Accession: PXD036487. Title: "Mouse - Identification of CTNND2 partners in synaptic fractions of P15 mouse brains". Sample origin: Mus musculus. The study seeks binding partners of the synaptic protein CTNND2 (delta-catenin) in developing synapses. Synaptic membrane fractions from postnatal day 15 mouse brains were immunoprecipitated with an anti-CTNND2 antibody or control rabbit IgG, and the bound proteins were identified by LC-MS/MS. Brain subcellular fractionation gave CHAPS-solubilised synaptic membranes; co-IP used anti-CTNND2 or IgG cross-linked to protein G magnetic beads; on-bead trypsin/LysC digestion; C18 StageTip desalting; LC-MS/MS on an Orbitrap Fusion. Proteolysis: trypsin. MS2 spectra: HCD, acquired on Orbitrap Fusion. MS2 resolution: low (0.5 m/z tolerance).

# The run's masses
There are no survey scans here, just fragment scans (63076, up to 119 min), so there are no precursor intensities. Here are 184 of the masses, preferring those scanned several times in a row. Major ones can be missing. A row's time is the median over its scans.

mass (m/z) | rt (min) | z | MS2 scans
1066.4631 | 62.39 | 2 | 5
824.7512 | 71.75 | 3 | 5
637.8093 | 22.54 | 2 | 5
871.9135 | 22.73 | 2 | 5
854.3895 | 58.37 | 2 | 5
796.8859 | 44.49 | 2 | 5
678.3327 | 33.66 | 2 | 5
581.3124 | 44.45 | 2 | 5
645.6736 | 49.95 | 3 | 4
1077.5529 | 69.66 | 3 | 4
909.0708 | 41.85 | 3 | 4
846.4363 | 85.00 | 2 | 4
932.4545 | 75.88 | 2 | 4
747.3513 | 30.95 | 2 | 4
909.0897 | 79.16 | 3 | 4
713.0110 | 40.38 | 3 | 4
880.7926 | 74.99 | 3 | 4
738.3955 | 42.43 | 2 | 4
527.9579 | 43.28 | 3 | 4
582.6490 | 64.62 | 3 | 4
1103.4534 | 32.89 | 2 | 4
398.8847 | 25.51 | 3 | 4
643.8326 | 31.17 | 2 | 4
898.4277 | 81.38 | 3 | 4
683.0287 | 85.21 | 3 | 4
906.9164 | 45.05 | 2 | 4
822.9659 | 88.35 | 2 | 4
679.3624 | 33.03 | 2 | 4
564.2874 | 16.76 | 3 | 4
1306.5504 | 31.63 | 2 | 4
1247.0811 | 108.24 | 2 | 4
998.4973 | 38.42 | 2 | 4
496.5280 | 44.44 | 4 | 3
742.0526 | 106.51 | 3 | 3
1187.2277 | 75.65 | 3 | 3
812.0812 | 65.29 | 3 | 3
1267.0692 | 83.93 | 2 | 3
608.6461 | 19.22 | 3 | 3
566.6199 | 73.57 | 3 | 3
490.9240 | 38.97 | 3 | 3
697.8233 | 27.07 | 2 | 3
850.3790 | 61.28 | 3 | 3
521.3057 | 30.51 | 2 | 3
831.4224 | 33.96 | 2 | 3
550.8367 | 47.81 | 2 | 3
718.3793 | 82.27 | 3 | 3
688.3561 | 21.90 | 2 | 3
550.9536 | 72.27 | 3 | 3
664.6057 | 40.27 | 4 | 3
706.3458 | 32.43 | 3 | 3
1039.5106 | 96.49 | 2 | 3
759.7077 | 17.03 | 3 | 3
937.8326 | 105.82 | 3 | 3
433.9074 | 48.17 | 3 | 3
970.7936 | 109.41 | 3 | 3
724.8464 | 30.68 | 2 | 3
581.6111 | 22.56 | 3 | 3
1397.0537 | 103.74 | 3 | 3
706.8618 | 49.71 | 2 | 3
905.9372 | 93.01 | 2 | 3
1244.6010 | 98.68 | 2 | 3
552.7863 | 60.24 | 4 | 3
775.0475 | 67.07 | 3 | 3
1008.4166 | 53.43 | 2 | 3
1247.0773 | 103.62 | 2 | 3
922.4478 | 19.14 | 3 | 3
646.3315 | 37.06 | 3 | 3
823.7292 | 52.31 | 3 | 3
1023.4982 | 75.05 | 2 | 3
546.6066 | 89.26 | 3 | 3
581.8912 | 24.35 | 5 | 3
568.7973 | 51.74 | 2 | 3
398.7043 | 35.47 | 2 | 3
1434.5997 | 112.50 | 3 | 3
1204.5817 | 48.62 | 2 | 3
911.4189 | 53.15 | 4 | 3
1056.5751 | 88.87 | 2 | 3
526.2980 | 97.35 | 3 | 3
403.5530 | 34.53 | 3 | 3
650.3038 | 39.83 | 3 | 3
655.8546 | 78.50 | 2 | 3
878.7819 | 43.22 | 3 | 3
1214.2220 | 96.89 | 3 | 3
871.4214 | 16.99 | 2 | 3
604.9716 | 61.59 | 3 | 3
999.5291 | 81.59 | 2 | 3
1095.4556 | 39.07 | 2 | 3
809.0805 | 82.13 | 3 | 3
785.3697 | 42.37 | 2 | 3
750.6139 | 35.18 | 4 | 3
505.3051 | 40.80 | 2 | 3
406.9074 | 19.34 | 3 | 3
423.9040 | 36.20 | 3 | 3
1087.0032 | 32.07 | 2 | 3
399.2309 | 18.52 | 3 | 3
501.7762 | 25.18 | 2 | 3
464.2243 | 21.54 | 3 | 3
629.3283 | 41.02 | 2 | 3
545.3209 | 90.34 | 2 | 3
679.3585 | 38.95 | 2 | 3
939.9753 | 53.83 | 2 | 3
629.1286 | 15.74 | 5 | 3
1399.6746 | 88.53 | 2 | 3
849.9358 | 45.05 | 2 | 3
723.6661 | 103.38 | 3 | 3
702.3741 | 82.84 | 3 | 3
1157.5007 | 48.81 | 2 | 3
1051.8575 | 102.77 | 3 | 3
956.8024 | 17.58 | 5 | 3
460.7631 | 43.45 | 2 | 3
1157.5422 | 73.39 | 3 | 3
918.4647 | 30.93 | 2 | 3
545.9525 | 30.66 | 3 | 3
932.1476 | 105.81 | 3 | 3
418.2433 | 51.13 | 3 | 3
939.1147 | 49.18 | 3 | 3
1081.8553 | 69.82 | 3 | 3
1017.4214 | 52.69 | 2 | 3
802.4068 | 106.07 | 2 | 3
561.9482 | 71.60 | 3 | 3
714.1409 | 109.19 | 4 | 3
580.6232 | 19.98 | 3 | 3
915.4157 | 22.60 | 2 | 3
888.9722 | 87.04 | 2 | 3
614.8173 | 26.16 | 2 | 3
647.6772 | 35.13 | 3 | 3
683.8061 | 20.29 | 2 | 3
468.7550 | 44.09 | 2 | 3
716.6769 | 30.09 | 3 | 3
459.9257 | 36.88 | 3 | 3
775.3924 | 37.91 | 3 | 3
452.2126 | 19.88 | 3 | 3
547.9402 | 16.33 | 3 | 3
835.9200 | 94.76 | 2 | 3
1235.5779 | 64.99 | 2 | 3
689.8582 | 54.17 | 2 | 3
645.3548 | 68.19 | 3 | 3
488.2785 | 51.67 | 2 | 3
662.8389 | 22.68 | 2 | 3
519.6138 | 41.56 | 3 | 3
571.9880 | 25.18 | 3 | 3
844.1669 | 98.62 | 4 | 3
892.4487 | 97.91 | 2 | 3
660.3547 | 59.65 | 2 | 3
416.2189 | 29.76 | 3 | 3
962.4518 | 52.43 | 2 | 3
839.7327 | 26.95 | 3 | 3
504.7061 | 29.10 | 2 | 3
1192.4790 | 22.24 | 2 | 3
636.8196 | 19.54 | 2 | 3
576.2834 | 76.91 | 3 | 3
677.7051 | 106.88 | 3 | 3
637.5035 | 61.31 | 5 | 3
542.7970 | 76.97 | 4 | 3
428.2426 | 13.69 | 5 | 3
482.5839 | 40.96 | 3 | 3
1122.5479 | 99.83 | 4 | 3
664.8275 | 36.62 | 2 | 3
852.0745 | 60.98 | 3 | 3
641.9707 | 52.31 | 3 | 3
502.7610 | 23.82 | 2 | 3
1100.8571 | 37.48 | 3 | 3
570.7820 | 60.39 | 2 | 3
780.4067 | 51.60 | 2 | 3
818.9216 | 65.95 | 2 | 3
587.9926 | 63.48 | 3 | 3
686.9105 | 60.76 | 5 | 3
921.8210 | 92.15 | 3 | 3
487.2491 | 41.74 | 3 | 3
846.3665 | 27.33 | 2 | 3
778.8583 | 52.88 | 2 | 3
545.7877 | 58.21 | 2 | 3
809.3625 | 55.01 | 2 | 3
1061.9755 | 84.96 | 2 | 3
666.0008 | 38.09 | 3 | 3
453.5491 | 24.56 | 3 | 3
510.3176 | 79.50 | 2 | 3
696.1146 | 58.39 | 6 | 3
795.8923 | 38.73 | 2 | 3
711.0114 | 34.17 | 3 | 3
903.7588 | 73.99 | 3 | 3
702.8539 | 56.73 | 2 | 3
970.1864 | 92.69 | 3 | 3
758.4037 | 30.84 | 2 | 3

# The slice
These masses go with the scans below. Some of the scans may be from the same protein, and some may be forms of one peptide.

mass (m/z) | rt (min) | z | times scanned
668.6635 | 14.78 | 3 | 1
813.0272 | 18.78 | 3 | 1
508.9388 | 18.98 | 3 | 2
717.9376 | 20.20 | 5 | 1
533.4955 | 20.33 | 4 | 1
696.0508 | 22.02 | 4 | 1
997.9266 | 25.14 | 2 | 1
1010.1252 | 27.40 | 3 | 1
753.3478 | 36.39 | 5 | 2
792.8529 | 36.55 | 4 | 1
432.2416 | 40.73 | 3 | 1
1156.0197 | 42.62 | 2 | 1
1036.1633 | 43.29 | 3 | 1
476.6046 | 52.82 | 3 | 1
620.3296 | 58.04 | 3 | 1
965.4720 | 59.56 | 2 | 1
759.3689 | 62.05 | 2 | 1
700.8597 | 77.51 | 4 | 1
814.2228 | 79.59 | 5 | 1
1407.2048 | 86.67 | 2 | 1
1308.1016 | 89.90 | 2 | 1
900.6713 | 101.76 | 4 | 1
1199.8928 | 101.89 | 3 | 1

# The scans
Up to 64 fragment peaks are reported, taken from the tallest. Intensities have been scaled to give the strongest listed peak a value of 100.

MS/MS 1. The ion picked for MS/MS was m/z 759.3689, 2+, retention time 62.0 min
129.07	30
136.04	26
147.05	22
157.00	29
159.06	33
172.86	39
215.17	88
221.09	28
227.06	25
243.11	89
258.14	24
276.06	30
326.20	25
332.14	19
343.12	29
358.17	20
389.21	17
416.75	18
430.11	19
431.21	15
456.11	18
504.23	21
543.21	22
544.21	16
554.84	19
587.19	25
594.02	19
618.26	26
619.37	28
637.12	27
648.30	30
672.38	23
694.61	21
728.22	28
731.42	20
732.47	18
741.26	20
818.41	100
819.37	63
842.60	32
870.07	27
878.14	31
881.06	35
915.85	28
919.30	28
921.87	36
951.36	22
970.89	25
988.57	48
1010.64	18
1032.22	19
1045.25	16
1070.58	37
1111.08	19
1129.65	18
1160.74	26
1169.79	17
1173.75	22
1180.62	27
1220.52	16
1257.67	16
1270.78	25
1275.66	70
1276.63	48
Top candidate: LEDGDGISLNDIEK (99%)
Source protein: CBP80/20-dependent translation initiation factor (Ctif, Q6PEE2)
Assigned peaks:
ion	m/z
y7	818.41
b2	243.11
a2	215.17
y12	1275.66
y7 isotope	819.37
y9	988.57
y12 isotope	1276.63
y2	276.06
y1-H2O	129.07
y5	618.26
b6	587.19
y2-H2O	258.14
y1	147.05
y4	504.23
b3	358.17
y6	731.42
y3	389.21

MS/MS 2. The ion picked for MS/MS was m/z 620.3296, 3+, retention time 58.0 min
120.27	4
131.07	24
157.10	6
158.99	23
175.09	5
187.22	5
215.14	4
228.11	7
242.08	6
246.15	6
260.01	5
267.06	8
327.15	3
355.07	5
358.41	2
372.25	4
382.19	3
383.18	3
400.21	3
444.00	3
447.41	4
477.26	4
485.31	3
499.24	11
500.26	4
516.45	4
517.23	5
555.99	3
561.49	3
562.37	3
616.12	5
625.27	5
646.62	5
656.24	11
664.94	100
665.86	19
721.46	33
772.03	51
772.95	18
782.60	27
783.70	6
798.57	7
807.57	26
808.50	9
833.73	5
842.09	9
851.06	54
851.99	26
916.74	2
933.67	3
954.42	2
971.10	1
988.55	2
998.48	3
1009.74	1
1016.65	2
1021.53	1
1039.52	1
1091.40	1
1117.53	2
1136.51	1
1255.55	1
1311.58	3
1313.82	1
Top candidate: SASATLPSRVEGWAALSR (99%)
Source protein: Ribosomal oxygenase 1 (Riox1, Q9JJF3)
Assigned peaks:
ion	m/z
y12^2+	664.94
y16^2+	851.06
y14^2+	772.03
y13^2+	721.46
y15^2+	807.57
a2	131.07
y5-H2O	499.24
y12-H2O^2+ or y12-NH3^2+	656.24
y16-H2O^2+	842.09
b3-H2O	228.11
y15-H2O^2+	798.57
y1-H2O	157.10
b3	246.15
y5	517.23
y1	175.09
b5-H2O	400.21
y9	988.55

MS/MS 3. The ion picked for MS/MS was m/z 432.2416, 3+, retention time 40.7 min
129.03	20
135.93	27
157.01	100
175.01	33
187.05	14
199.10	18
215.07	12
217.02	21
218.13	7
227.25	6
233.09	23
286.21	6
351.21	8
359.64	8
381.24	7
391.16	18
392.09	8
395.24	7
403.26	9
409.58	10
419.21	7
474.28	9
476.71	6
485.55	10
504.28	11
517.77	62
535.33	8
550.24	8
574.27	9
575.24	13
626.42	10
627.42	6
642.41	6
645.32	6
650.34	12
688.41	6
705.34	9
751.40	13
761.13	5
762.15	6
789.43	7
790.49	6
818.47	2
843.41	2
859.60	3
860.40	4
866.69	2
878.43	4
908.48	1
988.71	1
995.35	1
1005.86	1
Top candidate: FISEIISSSRR (99%)
Source protein: Protein spire homolog 1 (Spire1, Q52KF3)
Assigned peaks:
ion	m/z
y1-H2O	157.01
y9^2+	517.77
y1	175.01
a2	233.09
y5-NH3	575.24
y7^2+	409.58
y10^2+ or y5-H2O	574.27
y8^2+	474.28
y6	705.34
y6-NH3	688.41
y7	818.47

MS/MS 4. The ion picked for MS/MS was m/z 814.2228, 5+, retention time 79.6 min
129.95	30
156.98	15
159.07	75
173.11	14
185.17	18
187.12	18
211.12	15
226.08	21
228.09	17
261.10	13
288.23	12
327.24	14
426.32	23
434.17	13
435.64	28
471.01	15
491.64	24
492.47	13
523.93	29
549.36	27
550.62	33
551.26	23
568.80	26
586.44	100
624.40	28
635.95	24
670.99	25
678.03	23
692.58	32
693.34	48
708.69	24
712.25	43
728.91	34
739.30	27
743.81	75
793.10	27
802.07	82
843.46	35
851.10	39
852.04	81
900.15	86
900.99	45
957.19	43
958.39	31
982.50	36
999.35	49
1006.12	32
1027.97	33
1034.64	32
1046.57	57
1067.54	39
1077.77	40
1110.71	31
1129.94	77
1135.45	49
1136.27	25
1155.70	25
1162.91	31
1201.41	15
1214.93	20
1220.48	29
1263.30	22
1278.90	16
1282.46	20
Top candidate: ALSVHGLPVRWEAGEPVNVGAQLTTETQVHMLQDGVAR selected as M+1 (80%); ALSVHGLPVRWEAGEPVN(+0.98)VGAQLTTETQVHMLQDGVAR (10%)
Source protein: Ribosomal oxygenase 1 (Riox1, Q9JJF3)
Assigned peaks for the first candidate:
ion	m/z
b17^2+ or y16^2+	900.15
b15^2+	802.07
immonium W	159.07
b18^2+	957.19
y20^2+	1077.77
y15^2+	843.46
y19^2+	1027.97
y14^2+ or b15-H2O^2+	793.10
y12^2+	678.03
b2	185.17
y2-H2O	228.09
y1-H2O or a2	156.98
y3^2+	173.11
y3-H2O	327.24

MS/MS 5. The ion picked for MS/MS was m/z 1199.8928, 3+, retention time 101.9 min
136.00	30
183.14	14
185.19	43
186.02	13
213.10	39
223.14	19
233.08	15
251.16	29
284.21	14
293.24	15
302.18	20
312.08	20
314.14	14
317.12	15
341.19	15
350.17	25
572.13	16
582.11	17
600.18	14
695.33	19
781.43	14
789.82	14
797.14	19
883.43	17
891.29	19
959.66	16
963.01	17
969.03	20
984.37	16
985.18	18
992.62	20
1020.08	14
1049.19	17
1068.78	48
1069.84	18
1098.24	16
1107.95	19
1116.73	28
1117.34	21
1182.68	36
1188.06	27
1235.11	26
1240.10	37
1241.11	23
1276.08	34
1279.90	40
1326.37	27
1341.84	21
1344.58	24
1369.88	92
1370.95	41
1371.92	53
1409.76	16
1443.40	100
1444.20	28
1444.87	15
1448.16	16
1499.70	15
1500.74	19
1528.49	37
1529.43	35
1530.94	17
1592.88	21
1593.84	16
Top candidate: SYYEGLFSTADLDSMLRYEDVQFGQHLDAAR (99%)
Source protein: Ribosomal oxygenase 1 (Riox1, Q9JJF3)
Assigned peaks:
ion	m/z
y25^2+	1443.40
y24^2+	1369.88
y18^2+	1068.78
y27^2+	1528.49
y21^2+	1240.10
y20^2+	1182.68
y22^2+	1276.08
immonium Y	136.00
b2	251.16
y29^3+	1116.73
y23^2+	1326.37
y28^2+	1592.88
a2	223.14
b6-H2O	695.33
b5-H2O	582.11
y16^2+	959.66
y10^2+ or a5	572.13
y26^2+	1499.70
y3	317.12
b2-H2O	233.08
b5	600.18

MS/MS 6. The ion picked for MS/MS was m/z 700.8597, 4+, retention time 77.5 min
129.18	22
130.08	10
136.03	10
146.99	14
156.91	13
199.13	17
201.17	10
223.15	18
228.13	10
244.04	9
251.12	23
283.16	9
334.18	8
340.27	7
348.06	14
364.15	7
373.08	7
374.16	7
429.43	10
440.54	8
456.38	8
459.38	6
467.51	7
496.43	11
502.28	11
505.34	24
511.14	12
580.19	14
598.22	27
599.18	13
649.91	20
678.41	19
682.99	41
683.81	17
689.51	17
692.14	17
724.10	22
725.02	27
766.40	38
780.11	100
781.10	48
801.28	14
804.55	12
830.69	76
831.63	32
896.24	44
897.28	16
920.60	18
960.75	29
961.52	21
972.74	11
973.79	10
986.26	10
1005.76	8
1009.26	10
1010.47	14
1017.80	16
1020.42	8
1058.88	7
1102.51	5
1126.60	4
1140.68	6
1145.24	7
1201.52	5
Top candidate: HLMESPANEMTPTRFAEIIEKNLK selected as M+1 (99%)
Source protein: Cytosol aminopeptidase (Lap3, Q9CPY7)
Assigned peaks:
ion	m/z
y13^2+	780.11
y14^2+	830.69
y15^2+	896.24
b7	766.40
y16^2+	960.75
b5	598.22
b9^2+	505.34
b2	251.12
y1-H2O	129.18
a2	223.15
y17^2+	1017.80
b5-H2O	580.19
y1	146.99
b6^2+	348.06
b5 isotope	599.18
b4	511.14
y4	502.28
y7^2+	429.43
b8^2+	440.54
b3-H2O	364.15
y3	374.16
y6^2+	373.08
y20^2+	1145.24

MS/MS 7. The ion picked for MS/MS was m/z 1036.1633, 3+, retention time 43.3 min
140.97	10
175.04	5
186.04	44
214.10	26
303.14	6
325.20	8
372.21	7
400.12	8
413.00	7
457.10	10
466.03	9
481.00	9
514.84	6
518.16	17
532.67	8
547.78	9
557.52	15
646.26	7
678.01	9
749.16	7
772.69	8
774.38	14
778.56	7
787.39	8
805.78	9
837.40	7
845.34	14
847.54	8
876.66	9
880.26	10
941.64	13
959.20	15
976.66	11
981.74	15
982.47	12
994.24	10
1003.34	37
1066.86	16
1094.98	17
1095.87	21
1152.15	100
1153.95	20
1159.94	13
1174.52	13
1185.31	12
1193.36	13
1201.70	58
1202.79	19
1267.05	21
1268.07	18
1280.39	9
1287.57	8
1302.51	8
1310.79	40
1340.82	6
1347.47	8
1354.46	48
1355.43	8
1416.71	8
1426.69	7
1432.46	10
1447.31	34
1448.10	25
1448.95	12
Top candidate: NVGESSMVNGGLTSQTKENGLSAAQQGSAQR (99%)
Source protein: Protein spire homolog 1 (Spire1, Q52KF3)
Assigned peaks:
ion	m/z
y23^2+	1152.15
y24^2+	1201.70
y27^2+	1354.46
a2	186.04
y26^2+	1310.79
y10	1003.34
y29^2+	1447.31
b2	214.10
b22^2+	1095.87
y25^2+	1267.05
y5	518.16
y22^2+	1094.98
y21^2+	1066.86
y19^2+	981.74
y7	774.38
y8	845.34
b4	400.12
y13	1287.57
y14	1416.71
b8-NH3	787.39
y6	646.26
a4	372.21
y2	303.14
y1	175.04

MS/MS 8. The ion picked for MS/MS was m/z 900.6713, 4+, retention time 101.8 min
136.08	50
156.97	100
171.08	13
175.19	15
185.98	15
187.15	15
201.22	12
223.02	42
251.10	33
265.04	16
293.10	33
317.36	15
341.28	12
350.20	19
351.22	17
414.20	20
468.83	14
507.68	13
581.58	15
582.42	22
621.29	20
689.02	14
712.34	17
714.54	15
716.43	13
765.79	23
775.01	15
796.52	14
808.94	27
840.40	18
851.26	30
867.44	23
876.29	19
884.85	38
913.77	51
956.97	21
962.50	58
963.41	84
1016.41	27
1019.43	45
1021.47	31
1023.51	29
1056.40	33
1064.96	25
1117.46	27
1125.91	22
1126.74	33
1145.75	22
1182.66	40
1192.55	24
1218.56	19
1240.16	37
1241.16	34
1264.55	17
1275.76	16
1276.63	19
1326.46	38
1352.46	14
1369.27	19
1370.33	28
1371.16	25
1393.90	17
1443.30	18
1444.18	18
Top candidate: SYYEGLFSTADLDSMLRYEDVQFGQHLDAAR selected as M+2 (99%)
Source protein: Ribosomal oxygenase 1 (Riox1, Q9JJF3)
Assigned peaks:
ion	m/z
y1-H2O	156.97
y25^3+	962.50
y24^3+	913.77
immonium Y	136.08
y27^3+	1019.43
a2	223.02
y20^2+	1182.66
y23^3+	884.85
y23^2+	1326.46
y21^2+	1240.16
b2	251.10
y8	867.44
y19^2+	1125.91
y11^2+	621.29
b3	414.20
y25^2+	1443.30
y22^2+	1275.76
y1	175.19
y3	317.36
y9^2+	507.68

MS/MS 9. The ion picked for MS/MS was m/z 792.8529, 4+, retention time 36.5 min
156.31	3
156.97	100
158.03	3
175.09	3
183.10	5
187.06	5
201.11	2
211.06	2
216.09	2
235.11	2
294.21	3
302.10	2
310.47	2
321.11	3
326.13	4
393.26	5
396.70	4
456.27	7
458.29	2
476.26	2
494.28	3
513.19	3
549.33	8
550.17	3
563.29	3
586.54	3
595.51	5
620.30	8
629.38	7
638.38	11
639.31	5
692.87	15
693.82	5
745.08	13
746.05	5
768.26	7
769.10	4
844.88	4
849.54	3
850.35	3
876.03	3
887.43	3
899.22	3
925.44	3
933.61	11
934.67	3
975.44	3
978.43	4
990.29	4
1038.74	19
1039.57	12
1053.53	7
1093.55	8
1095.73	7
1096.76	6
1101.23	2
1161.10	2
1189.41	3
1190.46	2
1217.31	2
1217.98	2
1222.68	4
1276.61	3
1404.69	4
Top candidate: HGVVTSGPGGEDPIDSQMGASTNSSNHPMSSK (99%)
Source protein: Mediator of RNA polymerase II transcription subunit 1 (Med1, Q925J9)
Assigned peaks:
ion	m/z
y20^2+	1038.74
y20^3+	692.87
y18^2+	933.61
b7	638.38
b12	1093.55
y5	549.33
b7-H2O	620.30
b4	393.26
b7 isotope	639.31
b9^2+	396.70
b11	978.43
y14	1404.69
b10	849.54
y12	1276.61
y8	887.43
y17^2+	876.03
b5	494.28
y3	321.11
y5 isotope	550.17
b3	294.21
b6-H2O	563.29
b5-H2O	476.26
y2-H2O	216.09

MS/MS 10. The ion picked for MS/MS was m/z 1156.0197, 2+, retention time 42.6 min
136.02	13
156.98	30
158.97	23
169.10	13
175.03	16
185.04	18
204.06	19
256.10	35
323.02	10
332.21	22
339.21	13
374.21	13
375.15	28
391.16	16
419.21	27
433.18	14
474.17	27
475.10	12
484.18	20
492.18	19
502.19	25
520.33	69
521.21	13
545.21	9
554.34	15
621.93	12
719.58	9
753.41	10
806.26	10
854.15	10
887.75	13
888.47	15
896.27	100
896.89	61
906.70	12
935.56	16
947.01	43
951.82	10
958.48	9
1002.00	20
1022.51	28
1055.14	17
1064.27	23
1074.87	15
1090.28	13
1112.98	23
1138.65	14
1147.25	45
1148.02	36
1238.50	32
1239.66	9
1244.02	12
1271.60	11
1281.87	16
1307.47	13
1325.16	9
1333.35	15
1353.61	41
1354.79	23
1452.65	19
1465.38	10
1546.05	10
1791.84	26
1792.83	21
Top candidate: SPAYTPQNVDSESESGSSIAER (99%)
Source protein: Mediator of RNA polymerase II transcription subunit 1 (Med1, Q925J9)
Assigned peaks:
ion	m/z
y17^2+	896.27
b5	520.33
precursor-H2O^2+	1147.25
y18^2+	947.01
y13	1353.61
b3	256.10
y12	1238.50
a2 or y1-H2O	156.98
y10	1022.51
y3	375.15
b4	419.21
y17	1791.84
b5-H2O	502.19
y21^2+	1112.98
y13 isotope	1354.79
y20^2+	1064.27
y17 isotope	1792.83
a5	492.18
y14	1452.65
b2	185.04
y20-H2O^2+	1055.14
a4	391.16
y1	175.03
y9	935.56
immonium Y	136.02
b5 isotope	521.21
b12-H2O	1271.60
b9	958.48
y12 isotope	1239.66

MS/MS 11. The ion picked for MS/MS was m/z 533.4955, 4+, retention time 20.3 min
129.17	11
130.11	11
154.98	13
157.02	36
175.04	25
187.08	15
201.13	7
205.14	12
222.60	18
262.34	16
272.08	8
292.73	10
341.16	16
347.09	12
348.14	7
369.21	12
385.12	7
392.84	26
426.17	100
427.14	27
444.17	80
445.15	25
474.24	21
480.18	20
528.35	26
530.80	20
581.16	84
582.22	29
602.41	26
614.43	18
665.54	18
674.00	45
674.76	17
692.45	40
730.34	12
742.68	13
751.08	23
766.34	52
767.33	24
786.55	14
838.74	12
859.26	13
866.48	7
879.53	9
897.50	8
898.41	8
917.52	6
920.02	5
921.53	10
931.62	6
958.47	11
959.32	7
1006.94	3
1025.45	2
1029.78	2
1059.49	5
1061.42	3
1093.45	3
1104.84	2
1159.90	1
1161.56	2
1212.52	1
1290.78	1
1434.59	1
Top candidate: KEVSPDSSEAEELSDCLHR (95%)
Source protein: Chloride channel CLIC-like protein 1 (Clcc1, Q99LI2)
Assigned peaks:
ion	m/z
b4-H2O	426.17
b4	444.17
b13-H2O^2+	692.45
y1-H2O	157.02
b4-H2O isotope	427.14
y4	528.35
y1	175.04
b4 isotope	445.15
b9^2+	480.18
b4^2+	222.60
y6	730.34

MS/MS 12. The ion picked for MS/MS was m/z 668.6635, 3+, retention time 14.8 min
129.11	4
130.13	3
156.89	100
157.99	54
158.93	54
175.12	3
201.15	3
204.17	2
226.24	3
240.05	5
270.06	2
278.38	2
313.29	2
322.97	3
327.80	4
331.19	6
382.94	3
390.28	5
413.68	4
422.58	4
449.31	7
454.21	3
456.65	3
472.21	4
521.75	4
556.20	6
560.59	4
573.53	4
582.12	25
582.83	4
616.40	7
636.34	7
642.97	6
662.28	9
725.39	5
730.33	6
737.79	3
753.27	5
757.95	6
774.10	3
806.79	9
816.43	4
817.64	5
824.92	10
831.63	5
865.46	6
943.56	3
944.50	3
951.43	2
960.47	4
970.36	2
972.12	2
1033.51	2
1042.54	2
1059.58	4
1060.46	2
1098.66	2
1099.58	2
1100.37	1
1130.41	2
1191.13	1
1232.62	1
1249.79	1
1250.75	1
Top candidate: EKDRDEVAVETSSPQPSK selected as M+2 (98%)
Source protein: CBP80/20-dependent translation initiation factor (Ctif, Q6PEE2)
Assigned peaks:
ion	m/z
y16^3+	582.12
precursor-H2O^3+	662.28
y15-H2O^2+ or y15-NH3^2+	806.79
y7	730.33
y5	556.20
y3	331.19
b2-H2O	240.05
y1-H2O	129.11
y9	960.47
y10	1059.58
y10 isotope	1060.46
b9	1042.54

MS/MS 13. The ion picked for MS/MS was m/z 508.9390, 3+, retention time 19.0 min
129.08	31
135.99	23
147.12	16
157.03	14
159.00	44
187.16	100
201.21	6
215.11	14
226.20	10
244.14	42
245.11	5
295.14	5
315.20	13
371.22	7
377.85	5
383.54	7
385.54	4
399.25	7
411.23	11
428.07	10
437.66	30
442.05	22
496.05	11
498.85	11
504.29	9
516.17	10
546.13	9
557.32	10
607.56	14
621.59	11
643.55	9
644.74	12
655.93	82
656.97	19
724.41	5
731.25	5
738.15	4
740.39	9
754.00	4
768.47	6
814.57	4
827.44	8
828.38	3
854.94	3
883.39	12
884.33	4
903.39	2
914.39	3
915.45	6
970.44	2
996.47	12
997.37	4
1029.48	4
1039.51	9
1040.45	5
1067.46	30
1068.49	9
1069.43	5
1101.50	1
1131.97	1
Top candidate: TLPQRENEEIAPK (99%)
Source protein: Protein 4.1 (Epb41, Q3UH12)
Assigned peaks:
ion	m/z
a2	187.16
y11^2+	655.93
y2	244.14
y1-H2O	129.08
y11^3+	437.66
y1	147.12
b2	215.11
y10^2+	607.56
y3	315.20
y4-NH3 or b7-H2O^2+	411.23
y5	557.32
y2-H2O	226.20

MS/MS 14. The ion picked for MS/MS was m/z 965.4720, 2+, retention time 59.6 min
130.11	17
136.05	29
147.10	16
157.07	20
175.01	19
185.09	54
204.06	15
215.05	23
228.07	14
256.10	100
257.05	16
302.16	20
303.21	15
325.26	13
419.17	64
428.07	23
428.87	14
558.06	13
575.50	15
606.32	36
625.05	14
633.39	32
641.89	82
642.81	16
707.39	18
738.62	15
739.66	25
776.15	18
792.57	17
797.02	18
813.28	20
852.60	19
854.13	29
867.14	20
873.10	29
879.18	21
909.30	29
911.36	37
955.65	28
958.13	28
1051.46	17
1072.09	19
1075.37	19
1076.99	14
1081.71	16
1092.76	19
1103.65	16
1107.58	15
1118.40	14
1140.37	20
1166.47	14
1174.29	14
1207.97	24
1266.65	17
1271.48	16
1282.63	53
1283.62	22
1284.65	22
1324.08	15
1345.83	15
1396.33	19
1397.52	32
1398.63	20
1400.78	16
Top candidate: LTKSFSQSSM(+15.99)HFISEGK (40%)
Source protein: FERM and PDZ domain-containing protein 4 (Frmpd4, A0A571BG68), if the peptide is right
Assigned peaks:
ion	m/z
b12	1397.52
b2	215.05
b8	879.18
b12 isotope	1398.63
y9	1051.46
y11	1266.65
b7	792.57
y1	147.10
y2	204.06
b3-H2O	325.26

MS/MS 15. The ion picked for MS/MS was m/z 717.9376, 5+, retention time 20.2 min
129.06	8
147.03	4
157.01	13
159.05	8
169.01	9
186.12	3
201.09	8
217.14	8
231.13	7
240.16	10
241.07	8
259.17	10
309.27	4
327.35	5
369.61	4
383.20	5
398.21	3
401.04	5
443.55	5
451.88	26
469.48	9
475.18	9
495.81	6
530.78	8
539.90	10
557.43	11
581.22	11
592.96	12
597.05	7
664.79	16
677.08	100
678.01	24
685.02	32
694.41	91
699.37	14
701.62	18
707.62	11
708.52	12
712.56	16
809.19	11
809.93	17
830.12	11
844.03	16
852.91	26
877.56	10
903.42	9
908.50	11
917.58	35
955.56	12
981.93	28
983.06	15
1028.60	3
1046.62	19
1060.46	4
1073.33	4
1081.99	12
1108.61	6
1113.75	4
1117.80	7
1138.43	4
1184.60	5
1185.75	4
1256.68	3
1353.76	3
Top candidate: TDRGKGHSGSSEESSDSEEEAAPAASAAQAKPALEK (99%)
Source protein: Treacle protein (Tcof1, O08784)
Assigned peaks:
ion	m/z
y14^2+	677.08
b18^2+	917.58
y6	685.02
b19^2+	981.93
b17^2+	852.91
b20^2+	1046.62
y15^2+	712.56
b13^2+	664.79
y12^2+	592.96
b21^2+	1081.99
b14^2+	708.52
y9	955.56
y11^2+ or y5	557.43
b16^2+	809.19
y1-H2O	129.06
b2	217.14
b6-H2O	597.05
y12	1184.60
y1	147.03
y12 isotope	1185.75

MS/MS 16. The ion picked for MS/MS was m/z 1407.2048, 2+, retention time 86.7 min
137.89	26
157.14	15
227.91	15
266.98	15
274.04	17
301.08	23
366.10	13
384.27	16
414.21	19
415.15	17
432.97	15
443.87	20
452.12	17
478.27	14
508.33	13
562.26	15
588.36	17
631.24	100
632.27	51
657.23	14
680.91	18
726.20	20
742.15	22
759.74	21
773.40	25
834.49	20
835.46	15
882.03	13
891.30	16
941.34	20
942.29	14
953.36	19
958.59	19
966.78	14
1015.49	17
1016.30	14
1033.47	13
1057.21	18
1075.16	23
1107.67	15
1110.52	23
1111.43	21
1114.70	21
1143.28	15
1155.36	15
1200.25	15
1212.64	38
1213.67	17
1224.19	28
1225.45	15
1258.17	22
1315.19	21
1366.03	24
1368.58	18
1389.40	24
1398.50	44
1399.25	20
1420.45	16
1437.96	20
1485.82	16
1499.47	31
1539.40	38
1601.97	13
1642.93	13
Top candidate: NIADLMTQAGVEELDPENKIPTAQKS selected as M+1 (90%)
Source protein: Heat shock factor-binding protein 1 (Hsbp1, Q9CQZ1)
Assigned peaks:
ion	m/z
y6	631.24
y6 isotope	632.27
y11	1212.64
b11	1114.70
b9-NH3	941.34
b4	414.21
b9	958.59
b10	1015.49
y11 isotope	1213.67
b14	1485.82
y22^2+	1200.25
b10 isotope	1016.30
b9-NH3 isotope	942.29

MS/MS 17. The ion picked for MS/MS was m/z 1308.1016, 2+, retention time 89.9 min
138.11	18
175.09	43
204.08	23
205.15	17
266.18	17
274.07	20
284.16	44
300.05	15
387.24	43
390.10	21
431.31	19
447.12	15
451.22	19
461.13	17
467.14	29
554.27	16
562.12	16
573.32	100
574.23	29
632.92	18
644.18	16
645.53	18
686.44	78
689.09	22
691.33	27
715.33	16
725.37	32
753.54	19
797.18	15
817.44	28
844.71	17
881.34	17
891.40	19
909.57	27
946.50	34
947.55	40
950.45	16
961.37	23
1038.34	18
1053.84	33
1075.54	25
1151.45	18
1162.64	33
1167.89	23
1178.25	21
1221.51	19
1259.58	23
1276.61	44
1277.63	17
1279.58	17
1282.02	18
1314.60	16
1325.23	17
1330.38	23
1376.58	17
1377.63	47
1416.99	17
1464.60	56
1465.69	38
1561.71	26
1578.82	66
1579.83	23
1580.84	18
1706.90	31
Top candidate: LTSFMEEAQNSTNSEEMLGEIVR (99%)
Source protein: CBP80/20-dependent translation initiation factor (Ctif, Q6PEE2)
Assigned peaks:
ion	m/z
y5	573.32
y6	686.44
y14	1578.82
y13	1464.60
y12	1377.63
y11	1276.61
b3-H2O	284.16
y1	175.09
y3	387.24
y13 isotope	1465.69
y8	946.50
y10	1162.64
y15	1706.90
y5 isotope	574.23
y7	817.44
b6-H2O	691.33
y14-NH3	1561.71
y9	1075.54
y11-NH3	1259.58
y14 isotope	1579.83
y2 or a3	274.07
b8-H2O	891.40
b11-NH3	1221.51
b4-H2O	431.31
b10	1151.45
a8	881.34
y11 isotope	1277.63
b5-H2O	562.12

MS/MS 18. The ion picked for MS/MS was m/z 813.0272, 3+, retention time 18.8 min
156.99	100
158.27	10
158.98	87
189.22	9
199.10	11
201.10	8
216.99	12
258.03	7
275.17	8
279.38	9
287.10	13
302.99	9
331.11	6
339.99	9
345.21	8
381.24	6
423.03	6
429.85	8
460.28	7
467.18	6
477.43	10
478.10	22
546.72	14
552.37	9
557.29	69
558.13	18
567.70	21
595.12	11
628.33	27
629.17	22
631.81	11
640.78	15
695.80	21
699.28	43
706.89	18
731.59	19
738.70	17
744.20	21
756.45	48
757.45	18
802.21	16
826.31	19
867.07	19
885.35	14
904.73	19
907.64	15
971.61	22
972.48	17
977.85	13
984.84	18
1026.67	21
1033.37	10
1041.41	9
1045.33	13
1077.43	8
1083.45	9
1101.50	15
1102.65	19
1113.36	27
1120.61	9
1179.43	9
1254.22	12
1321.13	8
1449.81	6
Top candidate: GTQRSDVDSSSESESEGAAPSTPR (99%)
Source protein: Treacle protein (Tcof1, O08784)
Assigned peaks:
ion	m/z
y1-H2O	156.99
b2	158.98
y5	557.29
y8	756.45
y7	699.28
y6	628.33
b7	744.20
y8 isotope	757.45
y5 isotope	558.13
y11	1101.50
y9	885.35
b3	287.10
y12^2+	595.12
b10	1033.37
b11	1120.61
y5^2+	279.38
b22^2+ or y11-H2O	1083.45
y4	460.28

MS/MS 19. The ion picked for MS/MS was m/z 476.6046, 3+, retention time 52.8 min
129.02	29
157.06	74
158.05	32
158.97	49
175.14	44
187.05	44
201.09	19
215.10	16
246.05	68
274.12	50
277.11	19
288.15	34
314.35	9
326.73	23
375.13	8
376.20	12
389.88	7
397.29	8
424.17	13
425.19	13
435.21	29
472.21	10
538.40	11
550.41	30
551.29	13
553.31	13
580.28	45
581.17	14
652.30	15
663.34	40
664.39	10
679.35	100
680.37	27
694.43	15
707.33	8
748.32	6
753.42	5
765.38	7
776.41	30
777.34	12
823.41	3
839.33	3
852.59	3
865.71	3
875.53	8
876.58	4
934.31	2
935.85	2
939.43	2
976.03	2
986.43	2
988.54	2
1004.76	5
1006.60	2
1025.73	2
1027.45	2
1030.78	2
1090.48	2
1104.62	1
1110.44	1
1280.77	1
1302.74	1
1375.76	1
Top candidate: KSAHEVILDFIR (99%)
Source protein: Protein spire homolog 1 (Spire1, Q52KF3)
Assigned peaks:
ion	m/z
y1-H2O	157.06
y1	175.14
y5	663.34
y2	288.15
y4	550.41
y6	776.41
y3	435.21
b6^2+	326.73
b5^2+	277.11
b6	652.30
b4	424.17
y4 isotope	551.29
b5	553.31
y6 isotope	777.34
y5 isotope	664.39
y7	875.53
b7	765.38
b7-NH3	748.32
y7 isotope	876.58

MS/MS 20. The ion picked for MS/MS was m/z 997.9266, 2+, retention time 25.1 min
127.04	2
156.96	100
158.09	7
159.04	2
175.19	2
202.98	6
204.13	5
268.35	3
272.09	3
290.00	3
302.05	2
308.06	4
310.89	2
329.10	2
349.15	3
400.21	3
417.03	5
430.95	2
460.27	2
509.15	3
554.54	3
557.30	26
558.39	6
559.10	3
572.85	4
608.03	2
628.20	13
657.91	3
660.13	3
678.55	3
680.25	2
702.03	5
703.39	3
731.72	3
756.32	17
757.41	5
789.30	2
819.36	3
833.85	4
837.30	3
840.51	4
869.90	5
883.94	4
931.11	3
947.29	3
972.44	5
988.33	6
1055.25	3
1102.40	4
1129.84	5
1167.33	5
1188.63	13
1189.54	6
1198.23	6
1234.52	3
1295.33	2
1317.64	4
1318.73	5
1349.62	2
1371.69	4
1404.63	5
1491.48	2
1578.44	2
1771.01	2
Compared with scan 18, the neutral mass is about 442.22 Da lighter. The peaks in common include scan 18's y4, y5, y6 and y8. Moved by the same mass: that scan's b7 to 302.05 (b3 here).
Top candidate: SDVDSSSESESEGAAPSTPR (99%)
Source protein: Treacle protein (Tcof1, O08784)
Assigned peaks:
ion	m/z
y1-H2O	156.96
y5	557.30
y8	756.32
y6	628.20
y12	1188.63
y12 isotope	1189.54
y5 isotope	558.39
b2	202.98
y14	1404.63
y10	972.44
y8 isotope	757.41
b4	417.03
y13	1317.64
b7-H2O	660.13
y2	272.09
b3	302.05
y15	1491.48
b8-H2O	789.30
b14-H2O	1349.62
y4	460.27

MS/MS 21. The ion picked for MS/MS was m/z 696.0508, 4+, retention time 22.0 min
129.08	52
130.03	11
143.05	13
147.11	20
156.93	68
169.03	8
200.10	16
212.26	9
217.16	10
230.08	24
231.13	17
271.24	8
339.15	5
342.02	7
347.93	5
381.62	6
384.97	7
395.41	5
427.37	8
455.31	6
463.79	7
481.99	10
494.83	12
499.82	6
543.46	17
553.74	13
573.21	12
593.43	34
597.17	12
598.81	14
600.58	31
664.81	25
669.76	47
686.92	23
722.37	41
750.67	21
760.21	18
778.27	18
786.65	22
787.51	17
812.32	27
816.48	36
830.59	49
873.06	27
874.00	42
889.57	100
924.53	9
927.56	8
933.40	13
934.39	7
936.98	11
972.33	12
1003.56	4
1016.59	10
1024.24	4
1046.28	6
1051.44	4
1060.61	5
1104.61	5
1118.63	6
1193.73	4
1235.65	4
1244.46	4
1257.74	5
Top candidate: APGSSEDSSDTSSEDEEDAKRPQMPK selected as M+1 (90%)
Source protein: a variant or close relative of Treacle protein (Tcof1, O08784)
Assigned peaks:
ion	m/z
y1-H2O	129.08
y14^2+	830.59
y15^2+	874.00
y12^2+	722.37
y10^2+ or y5	600.58
y11^2+	664.81
y1	147.11
b22^3+	760.21
b10	933.40
y16^2+	924.53
b2	169.03
b10 isotope	934.39

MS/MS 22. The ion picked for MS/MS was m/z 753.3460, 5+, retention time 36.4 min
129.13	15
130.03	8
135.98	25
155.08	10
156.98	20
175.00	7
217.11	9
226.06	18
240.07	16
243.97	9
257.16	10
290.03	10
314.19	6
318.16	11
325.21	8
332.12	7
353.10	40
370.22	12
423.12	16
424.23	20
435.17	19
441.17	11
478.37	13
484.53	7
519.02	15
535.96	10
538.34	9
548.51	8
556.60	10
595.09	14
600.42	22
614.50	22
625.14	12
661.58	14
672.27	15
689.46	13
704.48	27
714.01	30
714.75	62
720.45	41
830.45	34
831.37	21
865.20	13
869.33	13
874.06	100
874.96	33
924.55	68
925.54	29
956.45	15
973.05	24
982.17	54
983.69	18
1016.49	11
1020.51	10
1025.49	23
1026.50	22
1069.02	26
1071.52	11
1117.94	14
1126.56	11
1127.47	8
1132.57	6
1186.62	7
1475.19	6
Top candidate: QQLAPGYPKAPGSSEDSSDTSSEDEEDAKRPQMPK (99%)
Source protein: a variant or close relative of Treacle protein (Tcof1, O08784)
Assigned peaks:
ion	m/z
y15^2+	874.06
y16^2+	924.55
y17^2+	982.17
b3-NH3	353.10
y14^2+	830.45
y19^2+	1069.02
immonium Y	135.98
y17-H2O^2+	973.05
y18^2+	1025.49
y5 or y10^2+	600.42
b4-NH3	424.23
b9	983.69
y2-H2O	226.06
b4-H2O	423.12
b2-NH3	240.07
y1-H2O or b2^2+	129.13
y8^2+	478.37
b3	370.22
y18-H2O^2+	1016.49
y20^2+	1126.56
b4	441.17
b2	257.16
y9^2+	535.96
b5	538.34
y2	243.97

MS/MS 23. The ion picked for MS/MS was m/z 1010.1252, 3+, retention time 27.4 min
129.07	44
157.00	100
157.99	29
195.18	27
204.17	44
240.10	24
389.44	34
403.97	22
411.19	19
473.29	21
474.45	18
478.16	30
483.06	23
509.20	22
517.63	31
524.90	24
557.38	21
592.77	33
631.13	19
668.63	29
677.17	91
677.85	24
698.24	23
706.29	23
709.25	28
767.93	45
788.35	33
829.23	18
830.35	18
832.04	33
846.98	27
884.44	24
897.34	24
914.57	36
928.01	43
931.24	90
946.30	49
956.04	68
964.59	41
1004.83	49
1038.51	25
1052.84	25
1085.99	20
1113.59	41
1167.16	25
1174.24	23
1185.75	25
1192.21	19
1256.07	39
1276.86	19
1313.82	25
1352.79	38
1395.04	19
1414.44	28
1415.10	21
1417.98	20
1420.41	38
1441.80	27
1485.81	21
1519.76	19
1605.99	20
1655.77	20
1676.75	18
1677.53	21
Top candidate: GHSGSSEESSDSEEEAAPAASAAQAKPALEK (99%)
Source protein: Treacle protein (Tcof1, O08784)
Assigned peaks:
ion	m/z
y14^2+	677.17
b15^2+	767.93
y11	1113.59
y13	1256.07
y14	1352.79
y3	389.44
b30^2+	1441.80
b2	195.18
y8	884.44
y5	557.38
b10^2+	473.29
y29^2+	1417.98
y22^2+	1085.99
y17-H2O or b16	1605.99
b17	1676.75

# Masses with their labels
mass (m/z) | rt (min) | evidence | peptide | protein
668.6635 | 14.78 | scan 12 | EKDRDEVAVETSSPQPSK selected as M+2 | Ctif
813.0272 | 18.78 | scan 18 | GTQRSDVDSSSESESEGAAPSTPR | Tcof1
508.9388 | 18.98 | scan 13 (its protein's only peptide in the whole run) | TLPQRENEEIAPK | Epb41 (rests on one peptide)
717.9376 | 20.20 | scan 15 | TDRGKGHSGSSEESSDSEEEAAPAASAAQAKPALEK | Tcof1
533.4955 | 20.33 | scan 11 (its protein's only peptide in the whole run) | KEVSPDSSEAEELSDCLHR | Clcc1 (rests on one peptide)
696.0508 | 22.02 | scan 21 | APGSSEDSSDTSSEDEEDAKRPQMPK selected as M+1 | a variant or close relative of Tcof1
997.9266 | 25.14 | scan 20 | SDVDSSSESESEGAAPSTPR | Tcof1
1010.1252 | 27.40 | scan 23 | GHSGSSEESSDSEEEAAPAASAAQAKPALEK | Tcof1
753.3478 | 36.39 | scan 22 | QQLAPGYPKAPGSSEDSSDTSSEDEEDAKRPQMPK | a variant or close relative of Tcof1
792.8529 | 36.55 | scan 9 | HGVVTSGPGGEDPIDSQMGASTNSSNHPMSSK | Med1
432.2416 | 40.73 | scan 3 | FISEIISSSRR | Spire1
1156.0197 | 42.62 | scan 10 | SPAYTPQNVDSESESGSSIAER | Med1
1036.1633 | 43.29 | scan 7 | NVGESSMVNGGLTSQTKENGLSAAQQGSAQR | Spire1
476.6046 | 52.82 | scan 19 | KSAHEVILDFIR | Spire1
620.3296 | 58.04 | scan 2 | SASATLPSRVEGWAALSR | Riox1
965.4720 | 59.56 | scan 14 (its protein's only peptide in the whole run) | LTKSFSQSSM(+15.99)HFISEGK (only a guess) | Frmpd4, if the peptide is right (rests on one peptide)
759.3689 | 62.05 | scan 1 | LEDGDGISLNDIEK | Ctif
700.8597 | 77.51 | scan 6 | HLMESPANEMTPTRFAEIIEKNLK selected as M+1 | Lap3
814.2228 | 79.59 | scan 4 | ALSVHGLPVRWEAGEPVNVGAQLTTETQVHMLQDGVAR selected as M+1 (uncertain) | Riox1
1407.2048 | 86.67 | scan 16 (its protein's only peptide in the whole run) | NIADLMTQAGVEELDPENKIPTAQKS selected as M+1 | Hsbp1 (rests on one peptide)
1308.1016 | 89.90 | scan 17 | LTSFMEEAQNSTNSEEMLGEIVR | Ctif
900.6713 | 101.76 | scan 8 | SYYEGLFSTADLDSMLRYEDVQFGQHLDAAR selected as M+2 | Riox1
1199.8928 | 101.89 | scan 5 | SYYEGLFSTADLDSMLRYEDVQFGQHLDAAR | Riox1

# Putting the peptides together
- Scans 1, 12 and 17: 3 peptides of CBP80/20-dependent translation initiation factor (Ctif, Q6PEE2). These scans cover residues 150-163, 356-373 and 395-417 of its 600 residues.
- Scans 2, 4, 5 and 8: 3 peptides of Ribosomal oxygenase 1 (Riox1, Q9JJF3). These scans cover residues 105-122, 198-228 and 482-519 of its 603 residues.
- Scans 3, 7 and 19: 3 peptides of Protein spire homolog 1 (Spire1, Q52KF3). These scans cover residues 177-188, 261-291 and 550-560 of its 598 residues.
- Scans 9 and 10: 2 peptides of Mediator of RNA polymerase II transcription subunit 1 (Med1, Q925J9). These scans cover residues 1314-1345 and 1455-1476 of its 1575 residues.
- Scans 15, 18, 20, 21, 22 and 23: 6 peptides of Treacle protein (Tcof1, O08784) or of its close relatives.